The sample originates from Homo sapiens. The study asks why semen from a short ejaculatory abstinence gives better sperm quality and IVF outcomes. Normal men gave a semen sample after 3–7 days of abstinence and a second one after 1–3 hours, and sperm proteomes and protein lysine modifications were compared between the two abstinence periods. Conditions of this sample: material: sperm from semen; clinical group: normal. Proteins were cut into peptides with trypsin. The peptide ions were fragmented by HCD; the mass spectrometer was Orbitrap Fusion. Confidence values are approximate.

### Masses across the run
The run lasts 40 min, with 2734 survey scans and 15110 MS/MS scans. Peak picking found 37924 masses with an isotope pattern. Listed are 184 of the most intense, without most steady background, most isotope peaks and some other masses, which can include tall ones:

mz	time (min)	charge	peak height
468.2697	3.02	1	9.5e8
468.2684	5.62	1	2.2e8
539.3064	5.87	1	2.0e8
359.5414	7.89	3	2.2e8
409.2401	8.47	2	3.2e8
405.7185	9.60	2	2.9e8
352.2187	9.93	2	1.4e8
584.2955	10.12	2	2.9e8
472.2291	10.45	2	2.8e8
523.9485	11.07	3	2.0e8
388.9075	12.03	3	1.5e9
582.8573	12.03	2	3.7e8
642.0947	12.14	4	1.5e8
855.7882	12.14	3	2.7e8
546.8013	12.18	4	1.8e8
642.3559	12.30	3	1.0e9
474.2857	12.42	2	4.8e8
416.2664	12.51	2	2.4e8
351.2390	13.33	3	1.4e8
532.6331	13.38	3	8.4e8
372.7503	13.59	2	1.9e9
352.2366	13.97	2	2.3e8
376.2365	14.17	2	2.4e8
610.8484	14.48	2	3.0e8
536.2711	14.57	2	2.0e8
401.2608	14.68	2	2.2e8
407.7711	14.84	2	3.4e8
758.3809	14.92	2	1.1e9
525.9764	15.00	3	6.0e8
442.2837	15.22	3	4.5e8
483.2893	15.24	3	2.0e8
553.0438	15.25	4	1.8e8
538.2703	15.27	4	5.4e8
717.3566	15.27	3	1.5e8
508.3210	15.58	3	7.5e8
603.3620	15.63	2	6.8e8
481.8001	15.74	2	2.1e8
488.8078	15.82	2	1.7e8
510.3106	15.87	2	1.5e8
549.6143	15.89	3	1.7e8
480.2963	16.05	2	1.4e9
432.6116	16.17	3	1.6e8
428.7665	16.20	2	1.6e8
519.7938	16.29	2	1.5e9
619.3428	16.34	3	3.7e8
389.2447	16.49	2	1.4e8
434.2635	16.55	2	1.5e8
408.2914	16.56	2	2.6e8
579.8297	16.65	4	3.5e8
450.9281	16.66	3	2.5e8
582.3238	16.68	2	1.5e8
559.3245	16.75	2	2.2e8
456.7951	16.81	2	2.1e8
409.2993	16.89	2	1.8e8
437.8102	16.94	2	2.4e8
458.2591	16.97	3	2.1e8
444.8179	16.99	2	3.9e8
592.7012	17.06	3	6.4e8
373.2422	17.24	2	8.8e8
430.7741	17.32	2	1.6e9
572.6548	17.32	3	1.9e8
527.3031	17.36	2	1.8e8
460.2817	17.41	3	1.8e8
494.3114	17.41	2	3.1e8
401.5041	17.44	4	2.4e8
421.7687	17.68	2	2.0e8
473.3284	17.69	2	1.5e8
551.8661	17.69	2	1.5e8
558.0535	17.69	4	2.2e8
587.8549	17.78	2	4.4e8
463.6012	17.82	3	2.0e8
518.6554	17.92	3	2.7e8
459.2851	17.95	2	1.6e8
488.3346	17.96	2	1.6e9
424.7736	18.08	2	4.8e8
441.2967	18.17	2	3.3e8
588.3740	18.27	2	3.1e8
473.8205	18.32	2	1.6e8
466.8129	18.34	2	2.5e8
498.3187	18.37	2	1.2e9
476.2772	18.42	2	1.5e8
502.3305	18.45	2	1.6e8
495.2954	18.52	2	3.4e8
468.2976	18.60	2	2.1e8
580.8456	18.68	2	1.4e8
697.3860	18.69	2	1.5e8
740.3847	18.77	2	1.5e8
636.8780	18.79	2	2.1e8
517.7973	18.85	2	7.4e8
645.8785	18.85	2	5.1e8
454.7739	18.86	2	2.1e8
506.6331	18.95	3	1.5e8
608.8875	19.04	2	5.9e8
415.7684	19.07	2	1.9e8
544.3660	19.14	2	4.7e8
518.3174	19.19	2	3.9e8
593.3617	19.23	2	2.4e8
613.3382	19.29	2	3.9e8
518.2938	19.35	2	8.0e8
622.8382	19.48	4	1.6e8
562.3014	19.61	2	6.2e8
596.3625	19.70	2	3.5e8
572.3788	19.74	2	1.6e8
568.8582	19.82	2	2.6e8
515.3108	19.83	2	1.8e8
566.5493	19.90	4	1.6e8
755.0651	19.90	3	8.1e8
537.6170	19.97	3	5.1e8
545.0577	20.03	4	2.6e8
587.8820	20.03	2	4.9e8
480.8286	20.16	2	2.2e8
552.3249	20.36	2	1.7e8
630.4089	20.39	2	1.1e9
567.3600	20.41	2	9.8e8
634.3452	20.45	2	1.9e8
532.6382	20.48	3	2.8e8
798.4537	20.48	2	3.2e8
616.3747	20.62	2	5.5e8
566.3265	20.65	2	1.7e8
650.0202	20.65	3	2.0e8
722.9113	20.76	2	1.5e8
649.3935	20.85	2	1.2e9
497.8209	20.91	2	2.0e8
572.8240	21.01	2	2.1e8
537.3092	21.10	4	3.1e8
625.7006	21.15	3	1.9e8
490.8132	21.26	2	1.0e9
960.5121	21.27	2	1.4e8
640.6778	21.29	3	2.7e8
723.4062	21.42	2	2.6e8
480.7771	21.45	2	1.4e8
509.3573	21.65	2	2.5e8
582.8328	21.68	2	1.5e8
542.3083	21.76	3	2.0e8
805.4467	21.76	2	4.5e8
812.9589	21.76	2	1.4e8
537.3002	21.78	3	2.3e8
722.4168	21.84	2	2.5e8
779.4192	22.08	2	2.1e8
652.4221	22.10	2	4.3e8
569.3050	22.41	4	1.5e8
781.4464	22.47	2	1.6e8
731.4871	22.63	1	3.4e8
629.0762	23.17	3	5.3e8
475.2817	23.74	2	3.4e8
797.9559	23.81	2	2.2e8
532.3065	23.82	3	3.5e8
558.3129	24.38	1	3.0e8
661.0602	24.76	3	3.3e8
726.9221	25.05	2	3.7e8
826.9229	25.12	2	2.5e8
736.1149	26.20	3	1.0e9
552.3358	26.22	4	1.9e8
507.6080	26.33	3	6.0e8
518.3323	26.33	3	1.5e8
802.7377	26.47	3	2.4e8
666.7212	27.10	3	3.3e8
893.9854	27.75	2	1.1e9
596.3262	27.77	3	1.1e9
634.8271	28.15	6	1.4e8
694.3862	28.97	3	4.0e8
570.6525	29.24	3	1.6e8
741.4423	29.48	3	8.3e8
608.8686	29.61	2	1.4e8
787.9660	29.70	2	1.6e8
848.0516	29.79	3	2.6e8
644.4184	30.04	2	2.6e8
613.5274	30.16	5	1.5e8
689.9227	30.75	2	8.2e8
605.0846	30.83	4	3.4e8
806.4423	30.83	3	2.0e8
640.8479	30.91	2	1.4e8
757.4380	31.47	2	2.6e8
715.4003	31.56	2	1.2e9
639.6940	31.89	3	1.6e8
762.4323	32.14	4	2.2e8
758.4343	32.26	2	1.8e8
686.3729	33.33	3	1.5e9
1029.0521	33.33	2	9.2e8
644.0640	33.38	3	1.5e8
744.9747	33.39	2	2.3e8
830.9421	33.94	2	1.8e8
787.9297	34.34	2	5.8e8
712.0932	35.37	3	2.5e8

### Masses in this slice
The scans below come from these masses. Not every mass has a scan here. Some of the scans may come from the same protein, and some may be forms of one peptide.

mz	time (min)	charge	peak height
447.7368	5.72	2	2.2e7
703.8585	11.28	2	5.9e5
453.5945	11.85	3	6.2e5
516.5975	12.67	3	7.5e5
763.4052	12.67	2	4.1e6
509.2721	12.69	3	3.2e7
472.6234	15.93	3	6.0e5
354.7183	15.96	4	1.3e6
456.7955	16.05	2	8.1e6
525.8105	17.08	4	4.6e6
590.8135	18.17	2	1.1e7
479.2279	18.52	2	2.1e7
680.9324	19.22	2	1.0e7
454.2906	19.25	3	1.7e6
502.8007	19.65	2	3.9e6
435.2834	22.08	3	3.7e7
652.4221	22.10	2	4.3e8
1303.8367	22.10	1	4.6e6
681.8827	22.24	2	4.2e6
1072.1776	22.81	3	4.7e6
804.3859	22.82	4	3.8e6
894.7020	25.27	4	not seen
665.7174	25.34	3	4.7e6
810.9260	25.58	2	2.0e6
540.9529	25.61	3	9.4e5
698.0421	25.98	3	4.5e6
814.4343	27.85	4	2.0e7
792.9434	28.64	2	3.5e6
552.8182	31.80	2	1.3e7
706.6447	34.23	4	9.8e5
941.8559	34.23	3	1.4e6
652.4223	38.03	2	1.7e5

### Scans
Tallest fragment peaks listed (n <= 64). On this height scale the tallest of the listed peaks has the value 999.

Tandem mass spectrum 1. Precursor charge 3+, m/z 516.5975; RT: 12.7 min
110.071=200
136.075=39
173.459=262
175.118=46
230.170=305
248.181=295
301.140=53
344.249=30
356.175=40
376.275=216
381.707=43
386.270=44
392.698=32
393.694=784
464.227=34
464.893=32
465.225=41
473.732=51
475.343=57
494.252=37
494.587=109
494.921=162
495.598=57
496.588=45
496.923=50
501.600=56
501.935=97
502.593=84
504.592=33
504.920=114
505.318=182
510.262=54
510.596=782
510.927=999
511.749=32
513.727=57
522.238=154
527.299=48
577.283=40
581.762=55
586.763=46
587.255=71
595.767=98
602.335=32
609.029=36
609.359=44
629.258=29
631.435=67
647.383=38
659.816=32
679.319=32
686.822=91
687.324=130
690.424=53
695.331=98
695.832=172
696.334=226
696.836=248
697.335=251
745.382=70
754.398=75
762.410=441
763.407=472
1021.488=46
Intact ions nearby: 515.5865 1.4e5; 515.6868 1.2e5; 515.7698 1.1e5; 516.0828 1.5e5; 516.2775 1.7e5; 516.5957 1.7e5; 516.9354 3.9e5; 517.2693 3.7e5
Fragment assignments:
376.275  y(1)+
505.318  y(2)+
393.694  y(5)++
301.140  y(6)+++
581.762  y(8)++
386.270  b(1)+
647.383  b(3)+
762.410  b(4)+
381.707  b(4)++
522.238  b(7)++
586.763  b(8)++
356.175  y(4)-H2O++
745.382  b(4)-NH3+
513.727  b(7)-NH3++
510.596  p-H2O+++
510.927  p-NH3+++
230.170  intact tag
Candidate sequences: {"[TMT6plex]-RFNDGSDEK[TMT6plex] with a sodium ion in place of a proton (+21.982 Da); the site is not settled": "high, 85%", "anything else": "very low, 15%"}

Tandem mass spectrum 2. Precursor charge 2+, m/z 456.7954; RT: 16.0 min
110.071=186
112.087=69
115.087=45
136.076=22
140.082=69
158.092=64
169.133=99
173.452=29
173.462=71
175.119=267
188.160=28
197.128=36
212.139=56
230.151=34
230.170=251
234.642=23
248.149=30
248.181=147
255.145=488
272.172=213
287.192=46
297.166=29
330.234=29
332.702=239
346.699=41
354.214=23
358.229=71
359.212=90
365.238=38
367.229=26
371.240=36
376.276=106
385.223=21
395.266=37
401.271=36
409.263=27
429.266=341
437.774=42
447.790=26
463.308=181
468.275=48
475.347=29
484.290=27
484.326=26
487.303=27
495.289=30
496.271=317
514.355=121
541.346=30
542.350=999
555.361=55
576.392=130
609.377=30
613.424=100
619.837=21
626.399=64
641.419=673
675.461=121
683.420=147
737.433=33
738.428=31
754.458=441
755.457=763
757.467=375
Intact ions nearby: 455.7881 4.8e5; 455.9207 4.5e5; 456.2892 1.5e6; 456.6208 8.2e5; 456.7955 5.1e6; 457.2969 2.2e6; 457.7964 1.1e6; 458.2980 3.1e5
Fragment assignments:
175.119  y(1)+
272.172  y(2)+
371.240  y(3)+
484.326  y(4)+
555.361  y(5)+
626.399  y(6)+
287.192  b(1)+
358.229  b(2)+
429.266  b(3)+
542.350  b(4)+
641.419  b(5)+
158.092  y(1)-NH3+
255.145  y(2)-NH3+
354.214  y(3)-NH3+
609.377  y(6)-NH3+
330.234  a(2)+
401.271  a(3)+
514.355  a(4)+
613.424  a(5)+
447.790  p-H2O++
169.133  int VP-CO
197.128  int VP
112.087  imm. R-NH3
230.170  intact tag
Candidate sequences: {"[TMT6plex]-GAALVPR": "very high, 99%"}

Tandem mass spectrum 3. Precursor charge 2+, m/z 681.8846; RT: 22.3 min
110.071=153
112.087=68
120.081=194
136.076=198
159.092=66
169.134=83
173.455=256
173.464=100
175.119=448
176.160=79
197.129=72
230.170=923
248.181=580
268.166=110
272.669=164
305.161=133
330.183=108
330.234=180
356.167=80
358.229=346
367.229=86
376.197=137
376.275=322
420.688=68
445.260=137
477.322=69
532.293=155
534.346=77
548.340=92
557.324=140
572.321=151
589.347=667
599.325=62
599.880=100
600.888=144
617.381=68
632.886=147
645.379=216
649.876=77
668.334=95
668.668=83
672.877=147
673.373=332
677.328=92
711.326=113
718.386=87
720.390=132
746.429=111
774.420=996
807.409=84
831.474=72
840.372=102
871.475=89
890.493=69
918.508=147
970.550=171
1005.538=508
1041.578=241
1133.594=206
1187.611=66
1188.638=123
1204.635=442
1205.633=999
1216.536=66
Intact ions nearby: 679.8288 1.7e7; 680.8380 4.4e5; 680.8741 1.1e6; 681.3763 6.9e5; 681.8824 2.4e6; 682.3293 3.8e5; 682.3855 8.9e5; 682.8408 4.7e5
Fragment assignments:
175.119  y(1)+
589.347  y(5)+
718.386  y(6)+
831.474  y(7)+
918.508  y(8)+
1005.538  y(9)+
358.229  b(1)+
445.260  b(2)+
532.293  b(3)+
645.379  b(4)+
774.420  b(5)+
871.475  b(6)+
970.550  b(7)+
1041.578  b(8)+
1188.638  b(9)+
305.161  y(2)-NH3+
376.197  y(3)-NH3+
572.321  y(5)-NH3+
330.234  a(1)+
617.381  a(4)+
746.429  a(5)+
672.877  p-H2O++
673.373  p-NH3++
169.134  int PV-CO
197.129  int PV
268.166  int PVA
112.087  imm. R-NH3
120.081  imm. F
230.170  intact tag
Candidate sequences: {"[TMT6plex]-QSSLEPVAFR": "very high, 99%"}

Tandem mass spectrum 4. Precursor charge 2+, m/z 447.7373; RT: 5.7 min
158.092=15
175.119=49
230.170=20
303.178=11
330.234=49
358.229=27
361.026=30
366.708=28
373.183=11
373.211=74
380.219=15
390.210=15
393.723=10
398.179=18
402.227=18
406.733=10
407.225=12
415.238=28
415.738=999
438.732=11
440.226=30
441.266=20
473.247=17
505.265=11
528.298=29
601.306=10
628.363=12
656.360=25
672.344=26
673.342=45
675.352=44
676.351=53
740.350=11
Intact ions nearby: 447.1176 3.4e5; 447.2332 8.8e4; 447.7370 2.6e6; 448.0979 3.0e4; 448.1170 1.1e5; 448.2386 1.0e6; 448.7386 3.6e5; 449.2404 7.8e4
Fragment assignments:
175.119  y(1)+
303.178  y(3)+
390.210  y(4)+
358.229  b(2)+
505.265  b(3)+
158.092  y(1)-NH3+
373.183  y(4)-NH3+
473.247  y(5)-CH4SO+
441.266  b(3)-CH4SO+
528.298  b(4)-CH4SO+
656.360  b(6)-CH4SO+
330.234  a(2)+
415.738  p-CH4SO++
438.732  p-H2O++
230.170  intact tag
Candidate sequences: {"[TMT6plex]-AGM[Oxidation]SGAR": "low, 60%", "anything else": "low, 40%"}

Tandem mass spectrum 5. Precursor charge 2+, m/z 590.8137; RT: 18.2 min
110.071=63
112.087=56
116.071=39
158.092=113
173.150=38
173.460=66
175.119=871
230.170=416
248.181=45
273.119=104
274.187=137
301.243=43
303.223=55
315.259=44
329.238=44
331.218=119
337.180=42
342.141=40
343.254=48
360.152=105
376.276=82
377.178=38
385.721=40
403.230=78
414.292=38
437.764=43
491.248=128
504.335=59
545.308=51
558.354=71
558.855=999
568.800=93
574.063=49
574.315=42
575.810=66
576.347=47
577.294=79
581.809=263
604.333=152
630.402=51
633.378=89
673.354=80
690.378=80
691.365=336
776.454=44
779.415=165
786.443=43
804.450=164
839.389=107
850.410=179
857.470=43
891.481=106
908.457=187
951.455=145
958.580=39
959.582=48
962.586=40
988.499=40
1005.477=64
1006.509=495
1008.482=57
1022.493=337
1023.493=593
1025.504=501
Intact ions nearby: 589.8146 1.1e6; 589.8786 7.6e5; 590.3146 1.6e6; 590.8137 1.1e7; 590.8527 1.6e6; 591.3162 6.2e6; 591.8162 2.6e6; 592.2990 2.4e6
Fragment assignments:
175.119  y(1)+
377.178  y(3)+
577.294  y(5)+
690.378  y(6)+
850.410  y(7)+
331.218  b(1)+
491.248  b(2)+
604.333  b(3)+
691.365  b(4)+
804.450  b(5)+
891.481  b(6)+
1006.509  b(7)+
158.092  y(1)-NH3+
273.119  y(2)-NH3+
360.152  y(3)-NH3+
337.180  y(6)-NH3++
673.354  b(4)-H2O+
786.443  b(5)-H2O+
988.499  b(7)-H2O+
303.223  a(1)+
776.454  a(5)+
581.809  p-H2O++
112.087  imm. R-NH3
230.170  intact tag
Candidate sequences: {"[TMT6plex]-TC[Carbamidomethyl]LSLSDR": "very high, 99%"}

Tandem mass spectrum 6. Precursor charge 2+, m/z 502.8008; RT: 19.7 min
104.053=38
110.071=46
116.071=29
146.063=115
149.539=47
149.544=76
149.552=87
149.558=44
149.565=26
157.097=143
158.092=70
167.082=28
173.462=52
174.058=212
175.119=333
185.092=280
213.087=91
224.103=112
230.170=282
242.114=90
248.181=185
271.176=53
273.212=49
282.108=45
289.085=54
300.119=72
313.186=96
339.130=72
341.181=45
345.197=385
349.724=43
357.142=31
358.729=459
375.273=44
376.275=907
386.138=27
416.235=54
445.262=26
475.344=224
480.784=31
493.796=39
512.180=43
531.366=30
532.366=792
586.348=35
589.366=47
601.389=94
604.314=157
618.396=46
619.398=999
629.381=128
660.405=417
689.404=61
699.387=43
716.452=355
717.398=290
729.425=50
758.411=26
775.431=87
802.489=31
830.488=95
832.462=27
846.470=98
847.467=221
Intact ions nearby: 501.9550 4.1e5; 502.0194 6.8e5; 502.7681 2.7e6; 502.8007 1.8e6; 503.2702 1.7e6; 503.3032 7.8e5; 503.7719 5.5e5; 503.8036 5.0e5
Fragment assignments:
175.119  y(1)+
589.366  y(5)+
660.405  y(6)+
345.197  b(1)+
416.235  b(2)+
604.314  b(4)+
717.398  b(5)+
830.488  b(6)+
158.092  y(1)-NH3+
271.176  y(2)-NH3+
699.387  b(5)-H2O+
689.404  a(5)+
802.489  a(6)+
493.796  p-H2O++
230.170  intact tag
Candidate sequences: {"[TMT6plex]-DASTLIR": "high, 95%"}

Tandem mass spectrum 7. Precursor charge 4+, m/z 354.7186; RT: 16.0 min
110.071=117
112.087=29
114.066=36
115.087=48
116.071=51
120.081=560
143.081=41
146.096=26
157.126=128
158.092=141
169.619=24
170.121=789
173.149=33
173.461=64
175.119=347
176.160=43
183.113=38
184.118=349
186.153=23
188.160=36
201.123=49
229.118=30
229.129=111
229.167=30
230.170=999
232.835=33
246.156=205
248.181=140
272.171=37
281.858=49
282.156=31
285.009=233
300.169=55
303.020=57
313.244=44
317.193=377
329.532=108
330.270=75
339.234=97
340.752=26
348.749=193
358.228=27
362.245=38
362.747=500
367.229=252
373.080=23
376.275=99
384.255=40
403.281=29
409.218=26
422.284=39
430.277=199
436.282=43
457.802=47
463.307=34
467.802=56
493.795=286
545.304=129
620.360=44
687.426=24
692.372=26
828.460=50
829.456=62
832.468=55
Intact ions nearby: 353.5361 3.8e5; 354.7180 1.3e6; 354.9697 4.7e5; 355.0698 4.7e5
Fragment assignments:
175.119  y(1)+
246.156  y(2)+
317.193  y(3)+
430.277  y(4)+
545.304  y(5)+
692.372  y(6)+
367.229  b(1)+
184.118  b(1)++
362.747  b(2)++
436.282  b(3)++
493.795  b(4)++
329.532  b(4)+++
158.092  y(1)-NH3+
229.129  y(2)-NH3+
300.169  y(3)-NH3+
339.234  a(1)+
115.087  int AA-CO
143.081  int AA
201.123  int DL-CO
229.118  int DL
620.360  int K[TMT6plex]FD
110.071  imm. H
112.087  imm. R-NH3
120.081  imm. F
230.170  intact tag
Candidate sequences: {"[TMT6plex]-HK[TMT6plex]FDLAAR": "very high, 99%"}

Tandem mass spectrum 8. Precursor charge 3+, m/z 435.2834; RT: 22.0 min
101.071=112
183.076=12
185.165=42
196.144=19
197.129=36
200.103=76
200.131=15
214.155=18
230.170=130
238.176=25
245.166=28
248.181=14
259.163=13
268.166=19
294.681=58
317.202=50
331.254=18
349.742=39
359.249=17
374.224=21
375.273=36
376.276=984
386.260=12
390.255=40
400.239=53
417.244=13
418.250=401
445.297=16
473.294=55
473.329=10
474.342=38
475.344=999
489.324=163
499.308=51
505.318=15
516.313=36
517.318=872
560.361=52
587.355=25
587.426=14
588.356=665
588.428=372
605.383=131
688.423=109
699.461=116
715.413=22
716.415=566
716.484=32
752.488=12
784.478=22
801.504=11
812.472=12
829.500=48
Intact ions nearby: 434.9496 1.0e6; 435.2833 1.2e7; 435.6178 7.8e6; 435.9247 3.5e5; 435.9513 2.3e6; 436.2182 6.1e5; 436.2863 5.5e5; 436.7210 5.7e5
Fragment assignments:
376.276  y(1)+
475.344  y(2)+
238.176  y(2)++
588.428  y(3)+
716.484  y(4)+
317.202  b(1)+
418.250  b(2)+
517.318  b(3)+
588.356  b(4)+
716.415  b(5)+
829.500  b(6)+
359.249  y(1)-NH3+
699.461  y(4)-NH3+
400.239  b(2)-H2O+
499.308  b(3)-H2O+
812.472  b(6)-NH3+
390.255  a(2)+
489.324  a(3)+
560.361  a(4)+
688.423  a(5)+
801.504  a(6)+
200.103  int AQ
101.071  imm. Q
230.170  intact tag
Candidate sequences: {"[TMT6plex]-STVAQLVK[TMT6plex]": "very high, 99%"}

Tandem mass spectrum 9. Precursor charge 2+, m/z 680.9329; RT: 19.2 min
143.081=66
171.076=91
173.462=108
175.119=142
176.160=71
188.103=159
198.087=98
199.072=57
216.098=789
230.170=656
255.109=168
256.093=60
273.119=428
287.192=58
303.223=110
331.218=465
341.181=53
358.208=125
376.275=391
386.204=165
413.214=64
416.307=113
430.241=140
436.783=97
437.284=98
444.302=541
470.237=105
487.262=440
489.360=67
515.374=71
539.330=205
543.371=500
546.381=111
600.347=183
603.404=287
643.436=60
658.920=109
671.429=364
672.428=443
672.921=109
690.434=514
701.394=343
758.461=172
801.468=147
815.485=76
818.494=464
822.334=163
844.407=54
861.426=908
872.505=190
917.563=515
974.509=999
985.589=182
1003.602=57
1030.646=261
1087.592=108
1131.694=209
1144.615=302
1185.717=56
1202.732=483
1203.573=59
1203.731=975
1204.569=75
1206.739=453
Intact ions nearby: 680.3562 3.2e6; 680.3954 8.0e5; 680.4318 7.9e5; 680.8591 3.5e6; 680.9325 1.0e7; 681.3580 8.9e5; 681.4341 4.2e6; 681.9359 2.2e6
Fragment assignments:
376.275  y(1)+
489.360  y(2)+
546.381  y(3)+
603.404  y(4)+
690.434  y(5)+
818.494  y(6)+
917.563  y(7)+
1030.646  y(8)+
331.218  b(1)+
444.302  b(2)+
543.371  b(3)+
671.429  b(4)+
758.461  b(5)+
815.485  b(6)+
872.505  b(7)+
985.589  b(8)+
801.468  y(6)-NH3+
303.223  a(1)+
416.307  a(2)+
515.374  a(3)+
643.436  a(4)+
255.109  int QSG-H2O
273.119  int QSG
230.170  intact tag
Candidate sequences: {"[TMT6plex]-TIVQSGGIK[TMT6plex]": "very high, 99%"}

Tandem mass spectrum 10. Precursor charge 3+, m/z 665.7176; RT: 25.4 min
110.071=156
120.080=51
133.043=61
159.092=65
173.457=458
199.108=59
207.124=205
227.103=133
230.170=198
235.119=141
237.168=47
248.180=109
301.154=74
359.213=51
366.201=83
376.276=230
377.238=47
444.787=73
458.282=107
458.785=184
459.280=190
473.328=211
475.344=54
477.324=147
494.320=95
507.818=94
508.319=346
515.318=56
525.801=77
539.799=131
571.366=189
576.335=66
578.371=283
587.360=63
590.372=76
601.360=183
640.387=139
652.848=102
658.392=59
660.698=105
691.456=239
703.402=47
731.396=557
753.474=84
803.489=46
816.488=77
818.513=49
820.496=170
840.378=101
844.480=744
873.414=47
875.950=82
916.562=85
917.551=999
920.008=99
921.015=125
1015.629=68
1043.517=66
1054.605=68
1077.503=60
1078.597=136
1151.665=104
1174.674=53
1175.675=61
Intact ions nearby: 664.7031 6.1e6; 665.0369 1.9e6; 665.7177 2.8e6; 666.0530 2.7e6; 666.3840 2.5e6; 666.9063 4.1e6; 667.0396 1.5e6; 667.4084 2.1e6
Fragment assignments:
376.276  y(1)+
477.324  y(2)+
578.371  y(3)+
691.456  y(4)+
820.496  y(5)+
917.551  y(6)+
459.280  y(6)++
1054.605  y(7)+
1151.665  y(8)+
576.335  y(8)++
359.213  b(1)+
458.282  b(2)+
571.366  b(3)+
731.396  b(4)+
844.480  b(5)+
1078.597  b(7)+
539.799  b(7)++
652.848  b(9)++
703.402  a(4)+
816.488  a(5)+
199.108  int PE-CO
207.124  int PH-CO
227.103  int PE
235.119  int PH
110.071  imm. H
133.043  imm. C(cam)
230.170  intact tag
Candidate sequences: {"[TMT6plex]-EVIC[Carbamidomethyl]IPHPELTTK[TMT6plex]": "very high, 99%"}

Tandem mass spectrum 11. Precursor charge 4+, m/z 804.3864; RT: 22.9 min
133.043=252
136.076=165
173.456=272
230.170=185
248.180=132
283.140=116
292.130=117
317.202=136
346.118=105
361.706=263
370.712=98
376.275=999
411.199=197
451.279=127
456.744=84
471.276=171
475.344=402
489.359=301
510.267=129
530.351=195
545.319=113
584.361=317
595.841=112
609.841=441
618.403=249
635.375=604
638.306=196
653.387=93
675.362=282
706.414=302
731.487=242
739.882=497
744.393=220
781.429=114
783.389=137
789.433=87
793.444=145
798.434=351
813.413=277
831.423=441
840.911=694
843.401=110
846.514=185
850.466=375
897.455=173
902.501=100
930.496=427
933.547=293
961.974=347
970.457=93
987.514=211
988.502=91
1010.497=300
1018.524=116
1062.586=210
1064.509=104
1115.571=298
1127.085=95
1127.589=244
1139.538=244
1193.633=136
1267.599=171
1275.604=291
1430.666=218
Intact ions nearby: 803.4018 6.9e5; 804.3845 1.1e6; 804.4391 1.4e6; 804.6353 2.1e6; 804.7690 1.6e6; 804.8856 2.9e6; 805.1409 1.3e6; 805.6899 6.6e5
Fragment assignments:
376.275  y(1)+
475.344  y(2)+
635.375  y(3)+
706.414  y(4)+
793.444  y(5)+
850.466  y(6)+
1010.497  y(7)+
1139.538  y(8)+
1267.599  y(9)+
1430.666  y(10)+
970.457  y(15)++
317.202  b(1)+
471.276  b(3)+
584.361  b(4)+
744.393  b(5)+
831.423  b(6)+
930.496  b(7)+
987.514  b(8)+
1115.571  b(9)+
1275.604  b(10)+
813.413  b(6)-H2O+
902.501  a(7)+
283.140  int PAN
292.130  int YQ
346.118  int GQC[Carbamidomethyl]
411.199  int PANQ
510.267  int PANQV
133.043  imm. C(cam)
136.076  imm. Y
230.170  intact tag
Candidate sequences: {"[TMT6plex]-SPGLC[Carbamidomethyl]SVGQC[Carbamidomethyl]PANQVYQEC[Carbamidomethyl]GSAC[Carbamidomethyl]VK[TMT6plex]": "very high, 99%"}

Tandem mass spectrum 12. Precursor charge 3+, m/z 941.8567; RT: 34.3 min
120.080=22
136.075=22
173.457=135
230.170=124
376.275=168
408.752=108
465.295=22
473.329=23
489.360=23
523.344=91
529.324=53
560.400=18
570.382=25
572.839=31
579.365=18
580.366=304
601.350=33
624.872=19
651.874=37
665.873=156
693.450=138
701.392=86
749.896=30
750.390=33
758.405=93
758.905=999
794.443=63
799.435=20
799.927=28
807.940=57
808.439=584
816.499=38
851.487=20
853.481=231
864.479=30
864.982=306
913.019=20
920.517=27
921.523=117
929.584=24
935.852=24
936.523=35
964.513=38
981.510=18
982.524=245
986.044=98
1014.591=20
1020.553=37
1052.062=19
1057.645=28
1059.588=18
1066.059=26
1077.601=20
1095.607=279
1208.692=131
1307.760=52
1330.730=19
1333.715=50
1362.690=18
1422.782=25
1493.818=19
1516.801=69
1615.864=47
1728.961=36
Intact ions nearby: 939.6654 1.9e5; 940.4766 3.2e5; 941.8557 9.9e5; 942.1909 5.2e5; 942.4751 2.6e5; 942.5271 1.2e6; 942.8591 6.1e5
Fragment assignments:
376.275  y(1)+
523.344  y(2)+
580.366  y(3)+
693.450  y(4)+
853.481  y(5)+
982.524  y(6)+
1095.607  y(7)+
1208.692  y(8)+
1307.760  y(9)+
1422.782  y(10)+
1493.818  y(11)+
816.499  b(3)+
408.752  b(3)++
929.584  b(4)+
465.295  b(4)++
1057.645  b(5)+
529.324  b(5)++
572.839  b(6)++
601.350  b(7)++
1330.730  b(8)+
665.873  b(8)++
701.392  b(9)++
1516.801  b(10)+
758.905  b(10)++
1615.864  b(11)+
808.439  b(11)++
1728.961  b(12)+
864.982  b(12)++
921.523  b(13)++
986.044  b(14)++
1066.059  b(15)++
964.513  y(6)-H2O+
1077.601  y(7)-H2O+
749.896  b(10)-H2O++
750.390  b(10)-NH3++
799.435  b(11)-H2O++
799.927  b(11)-NH3++
935.852  p-H2O+++
120.080  imm. F
230.170  intact tag
Candidate sequences: {"[TMT6plex]-NK[TMT6plex]DIQSGEADVILEC[Carbamidomethyl]LGFK[TMT6plex]": "very high, 99%"}

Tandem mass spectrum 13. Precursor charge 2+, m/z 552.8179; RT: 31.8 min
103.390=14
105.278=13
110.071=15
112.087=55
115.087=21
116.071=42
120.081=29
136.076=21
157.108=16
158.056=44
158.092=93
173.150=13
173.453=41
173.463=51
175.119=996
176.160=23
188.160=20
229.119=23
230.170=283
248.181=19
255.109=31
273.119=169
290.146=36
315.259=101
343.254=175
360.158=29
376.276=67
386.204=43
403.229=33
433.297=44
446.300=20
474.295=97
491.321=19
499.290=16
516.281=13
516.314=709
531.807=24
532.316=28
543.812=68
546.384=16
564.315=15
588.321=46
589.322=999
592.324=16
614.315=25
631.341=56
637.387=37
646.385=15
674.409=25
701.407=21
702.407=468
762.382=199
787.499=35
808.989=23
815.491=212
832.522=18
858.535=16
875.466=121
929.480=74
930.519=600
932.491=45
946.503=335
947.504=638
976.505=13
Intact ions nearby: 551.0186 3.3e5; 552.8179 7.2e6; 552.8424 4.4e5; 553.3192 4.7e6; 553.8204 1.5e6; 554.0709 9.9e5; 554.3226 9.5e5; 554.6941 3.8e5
Fragment assignments:
175.119  y(1)+
290.146  y(2)+
403.229  y(3)+
516.314  y(4)+
631.341  y(5)+
762.382  y(6)+
343.254  b(1)+
474.295  b(2)+
589.322  b(3)+
702.407  b(4)+
815.491  b(5)+
930.519  b(6)+
157.108  y(1)-H2O+
158.092  y(1)-NH3+
273.119  y(2)-NH3+
386.204  y(3)-NH3+
499.290  y(4)-NH3+
614.315  y(5)-NH3+
315.259  a(1)+
446.300  a(2)+
674.409  a(4)+
787.499  a(5)+
543.812  p-H2O++
229.119  int DL
360.158  int MDL
112.087  imm. R-NH3
230.170  intact tag
Candidate sequences: {"[TMT6plex]-LMDLLDR": "very high, 99%"}

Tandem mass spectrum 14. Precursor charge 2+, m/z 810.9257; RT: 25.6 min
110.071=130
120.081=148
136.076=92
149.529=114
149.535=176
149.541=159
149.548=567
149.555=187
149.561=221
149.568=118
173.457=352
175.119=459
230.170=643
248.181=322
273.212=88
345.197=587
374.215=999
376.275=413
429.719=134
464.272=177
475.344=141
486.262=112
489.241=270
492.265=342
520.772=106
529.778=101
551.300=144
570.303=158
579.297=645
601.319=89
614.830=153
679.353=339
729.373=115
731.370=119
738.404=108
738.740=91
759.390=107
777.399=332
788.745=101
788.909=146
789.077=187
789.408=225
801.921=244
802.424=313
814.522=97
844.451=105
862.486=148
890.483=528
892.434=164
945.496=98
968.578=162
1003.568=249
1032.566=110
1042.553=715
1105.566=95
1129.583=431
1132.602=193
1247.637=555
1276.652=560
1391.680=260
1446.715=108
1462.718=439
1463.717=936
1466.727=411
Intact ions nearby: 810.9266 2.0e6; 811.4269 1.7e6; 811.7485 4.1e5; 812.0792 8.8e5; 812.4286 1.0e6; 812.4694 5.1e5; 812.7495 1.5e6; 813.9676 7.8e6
Fragment assignments:
175.119  y(1)+
374.215  y(3)+
489.241  y(4)+
731.370  y(6)+
844.451  y(7)+
945.496  y(8)+
1042.553  y(9)+
1129.583  y(10)+
1276.652  y(11)+
345.197  b(1)+
492.265  b(2)+
579.297  b(3)+
777.399  b(5)+
890.483  b(6)+
1003.568  b(7)+
1132.602  b(8)+
1247.637  b(9)+
759.390  b(5)-H2O+
464.272  a(2)+
551.300  a(3)+
862.486  a(6)+
801.921  p-H2O++
120.081  imm. F
230.170  intact tag
802.424  p-H2O++ isotope
Candidate sequences: {"[TMT6plex]-DFSPTIIEDQAR": "very high, 99%"}

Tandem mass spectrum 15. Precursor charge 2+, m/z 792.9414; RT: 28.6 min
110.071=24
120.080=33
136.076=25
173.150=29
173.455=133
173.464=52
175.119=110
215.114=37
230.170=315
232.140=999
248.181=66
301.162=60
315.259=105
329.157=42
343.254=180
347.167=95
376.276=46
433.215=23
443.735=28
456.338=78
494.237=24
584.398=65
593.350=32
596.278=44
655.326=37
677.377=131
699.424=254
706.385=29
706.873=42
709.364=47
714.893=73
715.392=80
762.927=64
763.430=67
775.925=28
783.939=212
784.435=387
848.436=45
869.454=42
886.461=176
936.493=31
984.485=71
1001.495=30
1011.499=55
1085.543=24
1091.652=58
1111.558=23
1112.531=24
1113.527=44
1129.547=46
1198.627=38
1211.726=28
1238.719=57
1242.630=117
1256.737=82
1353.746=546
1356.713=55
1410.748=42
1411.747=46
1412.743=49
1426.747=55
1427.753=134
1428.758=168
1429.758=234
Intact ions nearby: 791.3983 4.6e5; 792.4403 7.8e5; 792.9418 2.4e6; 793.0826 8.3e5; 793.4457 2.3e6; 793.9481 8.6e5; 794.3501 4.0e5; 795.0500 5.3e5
Fragment assignments: no assignments
Candidate sequences: no reliable match

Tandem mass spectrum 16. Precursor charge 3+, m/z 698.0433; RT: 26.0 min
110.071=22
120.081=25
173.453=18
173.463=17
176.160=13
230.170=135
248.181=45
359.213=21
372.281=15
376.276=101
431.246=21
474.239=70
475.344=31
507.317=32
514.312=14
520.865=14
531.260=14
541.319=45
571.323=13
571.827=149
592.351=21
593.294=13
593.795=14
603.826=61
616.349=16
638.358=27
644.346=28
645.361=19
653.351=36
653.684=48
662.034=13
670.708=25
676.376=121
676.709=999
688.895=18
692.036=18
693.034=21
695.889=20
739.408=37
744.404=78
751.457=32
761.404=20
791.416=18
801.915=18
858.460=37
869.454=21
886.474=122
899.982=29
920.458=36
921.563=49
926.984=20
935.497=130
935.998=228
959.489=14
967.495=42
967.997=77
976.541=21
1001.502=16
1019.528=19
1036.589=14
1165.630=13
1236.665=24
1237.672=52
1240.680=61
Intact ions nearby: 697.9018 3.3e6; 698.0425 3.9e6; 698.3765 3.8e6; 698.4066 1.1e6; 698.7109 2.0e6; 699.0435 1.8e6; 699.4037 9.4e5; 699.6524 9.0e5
Fragment assignments:
376.276  y(1)+
507.317  y(2)+
638.358  y(3)+
739.408  y(4)+
886.474  y(5)+
1001.502  y(6)+
744.404  y(8)++
801.915  y(9)++
858.460  y(10)++
603.826  b(6)++
869.454  y(5)-NH3+
541.319  b(3)-CH4SO+
676.709  p-CH4SO+++
692.036  p-H2O+++
120.081  imm. F
230.170  intact tag
Candidate sequences: {"[TMT6plex]-M[Oxidation]LDK[TMT6plex]EDFTMMK[TMT6plex]": "very high, 99%"}

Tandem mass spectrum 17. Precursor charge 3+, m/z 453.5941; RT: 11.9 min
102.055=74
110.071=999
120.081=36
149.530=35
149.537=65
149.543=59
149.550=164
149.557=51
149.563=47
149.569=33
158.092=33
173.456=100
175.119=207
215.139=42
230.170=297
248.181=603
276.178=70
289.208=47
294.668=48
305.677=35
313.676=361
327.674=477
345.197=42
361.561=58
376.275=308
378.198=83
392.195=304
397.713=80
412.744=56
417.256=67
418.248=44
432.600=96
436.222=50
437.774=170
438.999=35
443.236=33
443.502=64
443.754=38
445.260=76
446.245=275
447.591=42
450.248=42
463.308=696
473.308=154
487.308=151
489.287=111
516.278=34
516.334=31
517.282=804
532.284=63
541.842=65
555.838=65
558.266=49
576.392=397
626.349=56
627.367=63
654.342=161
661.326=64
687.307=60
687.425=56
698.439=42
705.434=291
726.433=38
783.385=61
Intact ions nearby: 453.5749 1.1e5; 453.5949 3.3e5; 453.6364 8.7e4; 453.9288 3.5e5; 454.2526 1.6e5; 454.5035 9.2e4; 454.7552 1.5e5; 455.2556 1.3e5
Fragment assignments:
376.275  y(1)+
463.308  y(2)+
576.392  y(3)+
705.434  y(4)+
446.245  b(2)+
517.282  b(3)+
654.342  b(4)+
327.674  b(4)++
783.385  b(5)+
392.195  b(5)++
687.425  y(4)-H2O+
412.744  y(5)-H2O++
289.208  a(1)+
418.248  a(2)+
489.287  a(3)+
626.349  a(4)+
447.591  p-H2O+++
102.055  imm. E
110.071  imm. H
230.170  intact tag
Candidate sequences: {"[TMT6plex]-SEAHEISK[TMT6plex]": "very high, 99%"}

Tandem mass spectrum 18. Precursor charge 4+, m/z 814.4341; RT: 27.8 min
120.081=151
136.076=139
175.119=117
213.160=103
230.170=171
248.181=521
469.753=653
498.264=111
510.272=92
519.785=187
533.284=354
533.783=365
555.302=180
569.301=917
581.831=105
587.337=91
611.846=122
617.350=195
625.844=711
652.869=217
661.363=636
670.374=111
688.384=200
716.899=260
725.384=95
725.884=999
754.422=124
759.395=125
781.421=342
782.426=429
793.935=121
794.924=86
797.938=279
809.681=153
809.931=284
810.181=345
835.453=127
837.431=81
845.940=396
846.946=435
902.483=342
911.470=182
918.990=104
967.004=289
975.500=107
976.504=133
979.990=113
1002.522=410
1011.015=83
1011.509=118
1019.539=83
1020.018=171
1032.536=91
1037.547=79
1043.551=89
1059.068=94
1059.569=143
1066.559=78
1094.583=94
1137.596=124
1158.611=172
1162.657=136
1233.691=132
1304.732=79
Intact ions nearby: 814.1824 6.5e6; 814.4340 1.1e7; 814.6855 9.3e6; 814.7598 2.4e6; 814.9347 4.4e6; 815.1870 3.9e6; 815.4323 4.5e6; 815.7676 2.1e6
Fragment assignments: no assignments
Candidate sequences: no peptide assigned

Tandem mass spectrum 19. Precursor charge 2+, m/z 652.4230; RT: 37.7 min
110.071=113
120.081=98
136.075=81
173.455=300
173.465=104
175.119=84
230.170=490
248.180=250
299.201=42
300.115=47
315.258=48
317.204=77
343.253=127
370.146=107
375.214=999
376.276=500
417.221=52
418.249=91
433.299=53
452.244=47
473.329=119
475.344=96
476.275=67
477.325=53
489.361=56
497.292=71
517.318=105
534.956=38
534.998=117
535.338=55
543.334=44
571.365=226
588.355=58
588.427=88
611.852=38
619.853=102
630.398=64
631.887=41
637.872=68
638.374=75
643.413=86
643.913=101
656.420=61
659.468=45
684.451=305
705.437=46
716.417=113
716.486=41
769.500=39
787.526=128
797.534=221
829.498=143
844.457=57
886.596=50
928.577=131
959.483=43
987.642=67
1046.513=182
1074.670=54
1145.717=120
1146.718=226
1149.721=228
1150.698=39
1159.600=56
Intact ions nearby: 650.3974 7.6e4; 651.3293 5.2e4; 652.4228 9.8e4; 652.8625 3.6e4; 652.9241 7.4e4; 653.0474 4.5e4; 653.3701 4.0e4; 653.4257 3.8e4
The same neutral mass as scan 8, in a different charge state, but 16 min later. Shared peaks include that scan's b(3)+, b(4)+, b(5)+, b(6)+, y(1)+, y(2)+, y(3)+ and y(4)+.
Fragment assignments:
376.276  y(1)+
475.344  y(2)+
588.427  y(3)+
716.486  y(4)+
787.526  y(5)+
886.596  y(6)+
987.642  y(7)+
317.204  b(1)+
418.249  b(2)+
517.318  b(3)+
588.355  b(4)+
716.417  b(5)+
829.498  b(6)+
643.413  p-H2O++
643.913  p-NH3++
230.170  intact tag
Candidate sequences: {"[TMT6plex]-STVAQLVK[TMT6plex]": "very high, 99%"}

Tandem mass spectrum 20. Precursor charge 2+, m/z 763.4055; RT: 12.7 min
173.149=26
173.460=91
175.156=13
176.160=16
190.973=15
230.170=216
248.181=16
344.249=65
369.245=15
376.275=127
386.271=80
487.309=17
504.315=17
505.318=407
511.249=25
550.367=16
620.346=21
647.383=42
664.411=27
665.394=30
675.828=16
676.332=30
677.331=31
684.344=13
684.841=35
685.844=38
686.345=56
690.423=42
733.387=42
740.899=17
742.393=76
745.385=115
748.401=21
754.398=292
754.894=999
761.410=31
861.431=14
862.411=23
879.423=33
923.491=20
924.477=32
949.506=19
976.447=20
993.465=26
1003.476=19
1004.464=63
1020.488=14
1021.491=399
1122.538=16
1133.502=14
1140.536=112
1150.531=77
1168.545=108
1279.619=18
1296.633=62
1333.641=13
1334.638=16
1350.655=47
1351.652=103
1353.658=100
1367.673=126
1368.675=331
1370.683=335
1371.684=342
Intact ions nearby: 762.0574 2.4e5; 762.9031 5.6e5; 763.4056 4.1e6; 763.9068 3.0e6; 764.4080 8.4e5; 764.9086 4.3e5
Compared with scan 1, the neutral mass is about 21.97 Da lighter. Recurring here: scan 1's b(1)+, b(3)+, y(1)+ and y(2)+. Moved by the same mass, divided by the ion's charge: that scan's b(7)++ to 511.249.
Fragment assignments:
376.275  y(1)+
505.318  y(2)+
620.346  y(3)+
879.423  y(6)+
993.465  y(7)+
1140.536  y(8)+
386.271  b(1)+
647.383  b(3)+
1021.491  b(7)+
511.249  b(7)++
1150.531  b(8)+
487.309  y(2)-H2O+
976.447  y(7)-NH3+
745.385  b(4)-NH3+
1003.476  b(7)-H2O+
1004.464  b(7)-NH3+
1133.502  b(8)-NH3+
1122.538  a(8)+
754.398  p-H2O++
754.894  p-NH3++
230.170  intact tag
Candidate sequences: {"[TMT6plex]-RFNDGSDEK[TMT6plex]": "very high, 99%"}

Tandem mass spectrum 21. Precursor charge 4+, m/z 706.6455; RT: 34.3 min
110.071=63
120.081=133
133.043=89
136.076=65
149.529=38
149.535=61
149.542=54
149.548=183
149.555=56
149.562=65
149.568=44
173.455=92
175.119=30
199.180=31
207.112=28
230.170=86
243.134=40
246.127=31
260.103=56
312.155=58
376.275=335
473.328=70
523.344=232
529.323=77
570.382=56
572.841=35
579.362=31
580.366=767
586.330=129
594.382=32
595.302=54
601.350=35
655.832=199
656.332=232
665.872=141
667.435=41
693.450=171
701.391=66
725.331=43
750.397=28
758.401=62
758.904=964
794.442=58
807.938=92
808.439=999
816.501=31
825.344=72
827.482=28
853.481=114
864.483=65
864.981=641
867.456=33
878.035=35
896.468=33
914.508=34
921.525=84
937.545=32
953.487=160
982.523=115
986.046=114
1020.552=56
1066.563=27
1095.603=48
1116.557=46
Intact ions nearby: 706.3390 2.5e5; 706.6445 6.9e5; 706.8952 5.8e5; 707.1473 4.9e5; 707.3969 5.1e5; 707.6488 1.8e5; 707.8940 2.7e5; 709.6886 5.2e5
The same neutral mass as scan 12, in a different charge state and at about the same time. Recurring here: that scan's b(14)++, y(1)+, y(2)+, y(3)+, y(4)+, y(5)+, y(6)+ and y(7)+.
Fragment assignments:
376.275  y(1)+
523.344  y(2)+
580.366  y(3)+
693.450  y(4)+
853.481  y(5)+
982.523  y(6)+
1095.603  y(7)+
816.501  b(3)+
529.323  b(5)++
572.841  b(6)++
601.350  b(7)++
665.872  b(8)++
701.391  b(9)++
758.904  b(10)++
808.439  b(11)++
864.981  b(12)++
921.525  b(13)++
986.046  b(14)++
750.397  b(10)-NH3++
243.134  int LE
120.081  imm. F
133.043  imm. C(cam)
230.170  intact tag
Candidate sequences: {"[TMT6plex]-NK[TMT6plex]DIQSGEADVILEC[Carbamidomethyl]LGFK[TMT6plex]": "very high, 99%"}

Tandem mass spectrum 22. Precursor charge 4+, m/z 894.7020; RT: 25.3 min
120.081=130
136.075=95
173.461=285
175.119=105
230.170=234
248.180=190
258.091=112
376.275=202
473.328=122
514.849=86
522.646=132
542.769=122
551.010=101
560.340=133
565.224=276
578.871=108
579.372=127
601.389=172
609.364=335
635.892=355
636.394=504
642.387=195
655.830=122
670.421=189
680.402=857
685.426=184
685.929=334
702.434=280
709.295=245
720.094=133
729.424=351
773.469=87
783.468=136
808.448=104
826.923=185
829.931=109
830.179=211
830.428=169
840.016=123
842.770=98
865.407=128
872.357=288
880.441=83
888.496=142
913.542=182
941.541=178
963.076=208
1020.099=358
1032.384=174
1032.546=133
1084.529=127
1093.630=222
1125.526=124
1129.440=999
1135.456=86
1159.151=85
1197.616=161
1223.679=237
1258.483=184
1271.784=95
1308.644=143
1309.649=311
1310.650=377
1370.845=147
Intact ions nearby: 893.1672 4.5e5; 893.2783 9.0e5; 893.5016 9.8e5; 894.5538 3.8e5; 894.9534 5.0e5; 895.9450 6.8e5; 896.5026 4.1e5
Fragment assignments:
175.119  y(1)+
709.295  y(6)+
872.357  y(7)+
1032.384  y(8)+
1129.440  y(9)+
565.224  y(9)++
1258.483  y(10)+
670.421  b(5)++
783.468  b(7)++
522.646  b(7)+++
840.016  b(8)++
560.340  b(8)+++
913.542  b(9)++
609.364  b(9)+++
963.076  b(10)++
642.387  b(10)+++
1020.099  b(11)++
680.402  b(11)+++
1093.630  b(12)++
729.424  b(12)+++
1159.151  b(13)++
1223.679  b(14)++
258.091  int PC[Carbamidomethyl]
120.081  imm. F
136.075  imm. Y
230.170  intact tag
Candidate sequences: {"[TMT6plex]-K[TMT6plex]EEK[TMT6plex]HPEIFVNFMEPC[Carbamidomethyl]YGSC[Carbamidomethyl]TER with an M+1 precursor": "very high, 99%"}

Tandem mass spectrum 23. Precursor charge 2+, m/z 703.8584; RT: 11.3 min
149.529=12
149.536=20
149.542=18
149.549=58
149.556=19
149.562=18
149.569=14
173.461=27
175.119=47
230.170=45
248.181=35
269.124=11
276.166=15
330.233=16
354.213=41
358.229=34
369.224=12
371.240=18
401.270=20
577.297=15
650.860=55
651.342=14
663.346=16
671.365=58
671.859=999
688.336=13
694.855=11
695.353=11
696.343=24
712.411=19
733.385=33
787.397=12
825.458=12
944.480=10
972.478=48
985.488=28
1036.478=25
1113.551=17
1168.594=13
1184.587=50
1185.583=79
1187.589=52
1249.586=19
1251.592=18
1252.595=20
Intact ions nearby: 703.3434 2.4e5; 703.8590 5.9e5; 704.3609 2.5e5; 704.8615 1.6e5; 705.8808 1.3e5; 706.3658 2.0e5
Fragment assignments:
175.119  y(1)+
371.240  y(3)+
358.229  b(1)+
1036.478  b(7)+
354.213  y(3)-NH3+
825.458  y(8)-CH4SO+
985.488  y(9)-CH4SO+
787.397  b(5)-CH4SO+
972.478  b(7)-CH4SO+
1168.594  b(9)-CH4SO+
330.233  a(1)+
577.297  a(3)+
671.859  p-CH4SO++
694.855  p-H2O++
695.353  p-NH3++
230.170  intact tag
Candidate sequences: {"[TMT6plex]-QC[Carbamidomethyl]SM[Oxidation]VGQPVR": "high, 90%"}

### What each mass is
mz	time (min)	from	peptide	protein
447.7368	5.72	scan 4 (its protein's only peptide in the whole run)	[TMT6plex]-AGM[Oxidation]SGAR (uncertain)	KIAA1958, if the peptide is right (rests on one peptide)
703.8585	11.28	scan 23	[TMT6plex]-QC[Carbamidomethyl]SM[Oxidation]VGQPVR	MUC6
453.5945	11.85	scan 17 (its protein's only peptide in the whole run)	[TMT6plex]-SEAHEISK[TMT6plex]	YWHAG (rests on one peptide)
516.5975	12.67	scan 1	[TMT6plex]-RFNDGSDEK[TMT6plex], carrying a sodium ion in place of a proton (+21.982 Da) at an undetermined site	ATP5F1A
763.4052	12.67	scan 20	[TMT6plex]-RFNDGSDEK[TMT6plex]	ATP5F1A
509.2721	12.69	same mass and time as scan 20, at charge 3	[TMT6plex]-RFNDGSDEK[TMT6plex]	ATP5F1A
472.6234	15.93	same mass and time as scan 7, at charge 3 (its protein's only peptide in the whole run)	[TMT6plex]-HK[TMT6plex]FDLAAR	HERC1 (rests on one peptide)
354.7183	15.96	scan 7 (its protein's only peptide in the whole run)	[TMT6plex]-HK[TMT6plex]FDLAAR	HERC1 (rests on one peptide)
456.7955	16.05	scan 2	[TMT6plex]-GAALVPR	CORO7
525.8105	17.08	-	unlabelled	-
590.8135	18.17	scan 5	[TMT6plex]-TC[Carbamidomethyl]LSLSDR	MUC6
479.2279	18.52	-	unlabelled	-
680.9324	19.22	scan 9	[TMT6plex]-TIVQSGGIK[TMT6plex]	RAP1GDS1
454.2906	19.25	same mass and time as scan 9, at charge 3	[TMT6plex]-TIVQSGGIK[TMT6plex]	RAP1GDS1
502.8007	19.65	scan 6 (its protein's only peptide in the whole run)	[TMT6plex]-DASTLIR	CAMK1D (rests on one peptide)
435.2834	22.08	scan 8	[TMT6plex]-STVAQLVK[TMT6plex]	ATP5F1A
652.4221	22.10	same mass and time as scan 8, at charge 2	[TMT6plex]-STVAQLVK[TMT6plex]	ATP5F1A
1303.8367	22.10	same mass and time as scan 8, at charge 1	[TMT6plex]-STVAQLVK[TMT6plex]	ATP5F1A
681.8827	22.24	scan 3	[TMT6plex]-QSSLEPVAFR	CORO7
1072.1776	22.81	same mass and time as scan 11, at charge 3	[TMT6plex]-SPGLC[Carbamidomethyl]SVGQC[Carbamidomethyl]PANQVYQEC[Carbamidomethyl]GSAC[Carbamidomethyl]VK[TMT6plex]	MUC6
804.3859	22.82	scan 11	[TMT6plex]-SPGLC[Carbamidomethyl]SVGQC[Carbamidomethyl]PANQVYQEC[Carbamidomethyl]GSAC[Carbamidomethyl]VK[TMT6plex]	MUC6
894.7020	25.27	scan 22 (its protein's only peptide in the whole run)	[TMT6plex]-K[TMT6plex]EEK[TMT6plex]HPEIFVNFMEPC[Carbamidomethyl]YGSC[Carbamidomethyl]TER with an M+1 precursor	NUP214 (rests on one peptide)
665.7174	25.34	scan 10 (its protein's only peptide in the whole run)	[TMT6plex]-EVIC[Carbamidomethyl]IPHPELTTK[TMT6plex]	ENO4 (rests on one peptide)
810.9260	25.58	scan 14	[TMT6plex]-DFSPTIIEDQAR	TUT7
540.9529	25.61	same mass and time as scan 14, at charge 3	[TMT6plex]-DFSPTIIEDQAR	TUT7
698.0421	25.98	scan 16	[TMT6plex]-M[Oxidation]LDK[TMT6plex]EDFTMMK[TMT6plex]	GYS1
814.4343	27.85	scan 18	unlabelled	-
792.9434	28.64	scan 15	unlabelled	-
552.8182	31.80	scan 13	[TMT6plex]-LMDLLDR	RAP1GDS1
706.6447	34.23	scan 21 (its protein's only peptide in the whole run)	[TMT6plex]-NK[TMT6plex]DIQSGEADVILEC[Carbamidomethyl]LGFK[TMT6plex]	BTBD16 (rests on one peptide)
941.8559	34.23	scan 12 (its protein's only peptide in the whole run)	[TMT6plex]-NK[TMT6plex]DIQSGEADVILEC[Carbamidomethyl]LGFK[TMT6plex]	BTBD16 (rests on one peptide)
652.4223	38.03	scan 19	[TMT6plex]-STVAQLVK[TMT6plex]	ATP5F1A

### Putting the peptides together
- Scans 1, 8, 19 and 20: 2 peptides of ATP synthase F(1) complex subunit alpha, mitochondrial (ATP5F1A, P25705). These scans cover residues 231-239 and 254-261 of its 553 residues.
- Scans 2 and 3: 2 peptides of Coronin-7 (CORO7, P57737). These scans cover residues 311-317 and 805-814 of its 925 residues.
- Scans 5, 11 and 23: 3 peptides of Mucin-6 (MUC6, Q6W4X9). These scans cover residues 280-289, 293-317 and 680-687 of its 2439 residues.
- Scans 9 and 13: 2 peptides of Rap1 GTPase-GDP dissociation stimulator 1 (RAP1GDS1, P52306). These scans cover residues 362-368 and 485-493 of its 607 residues.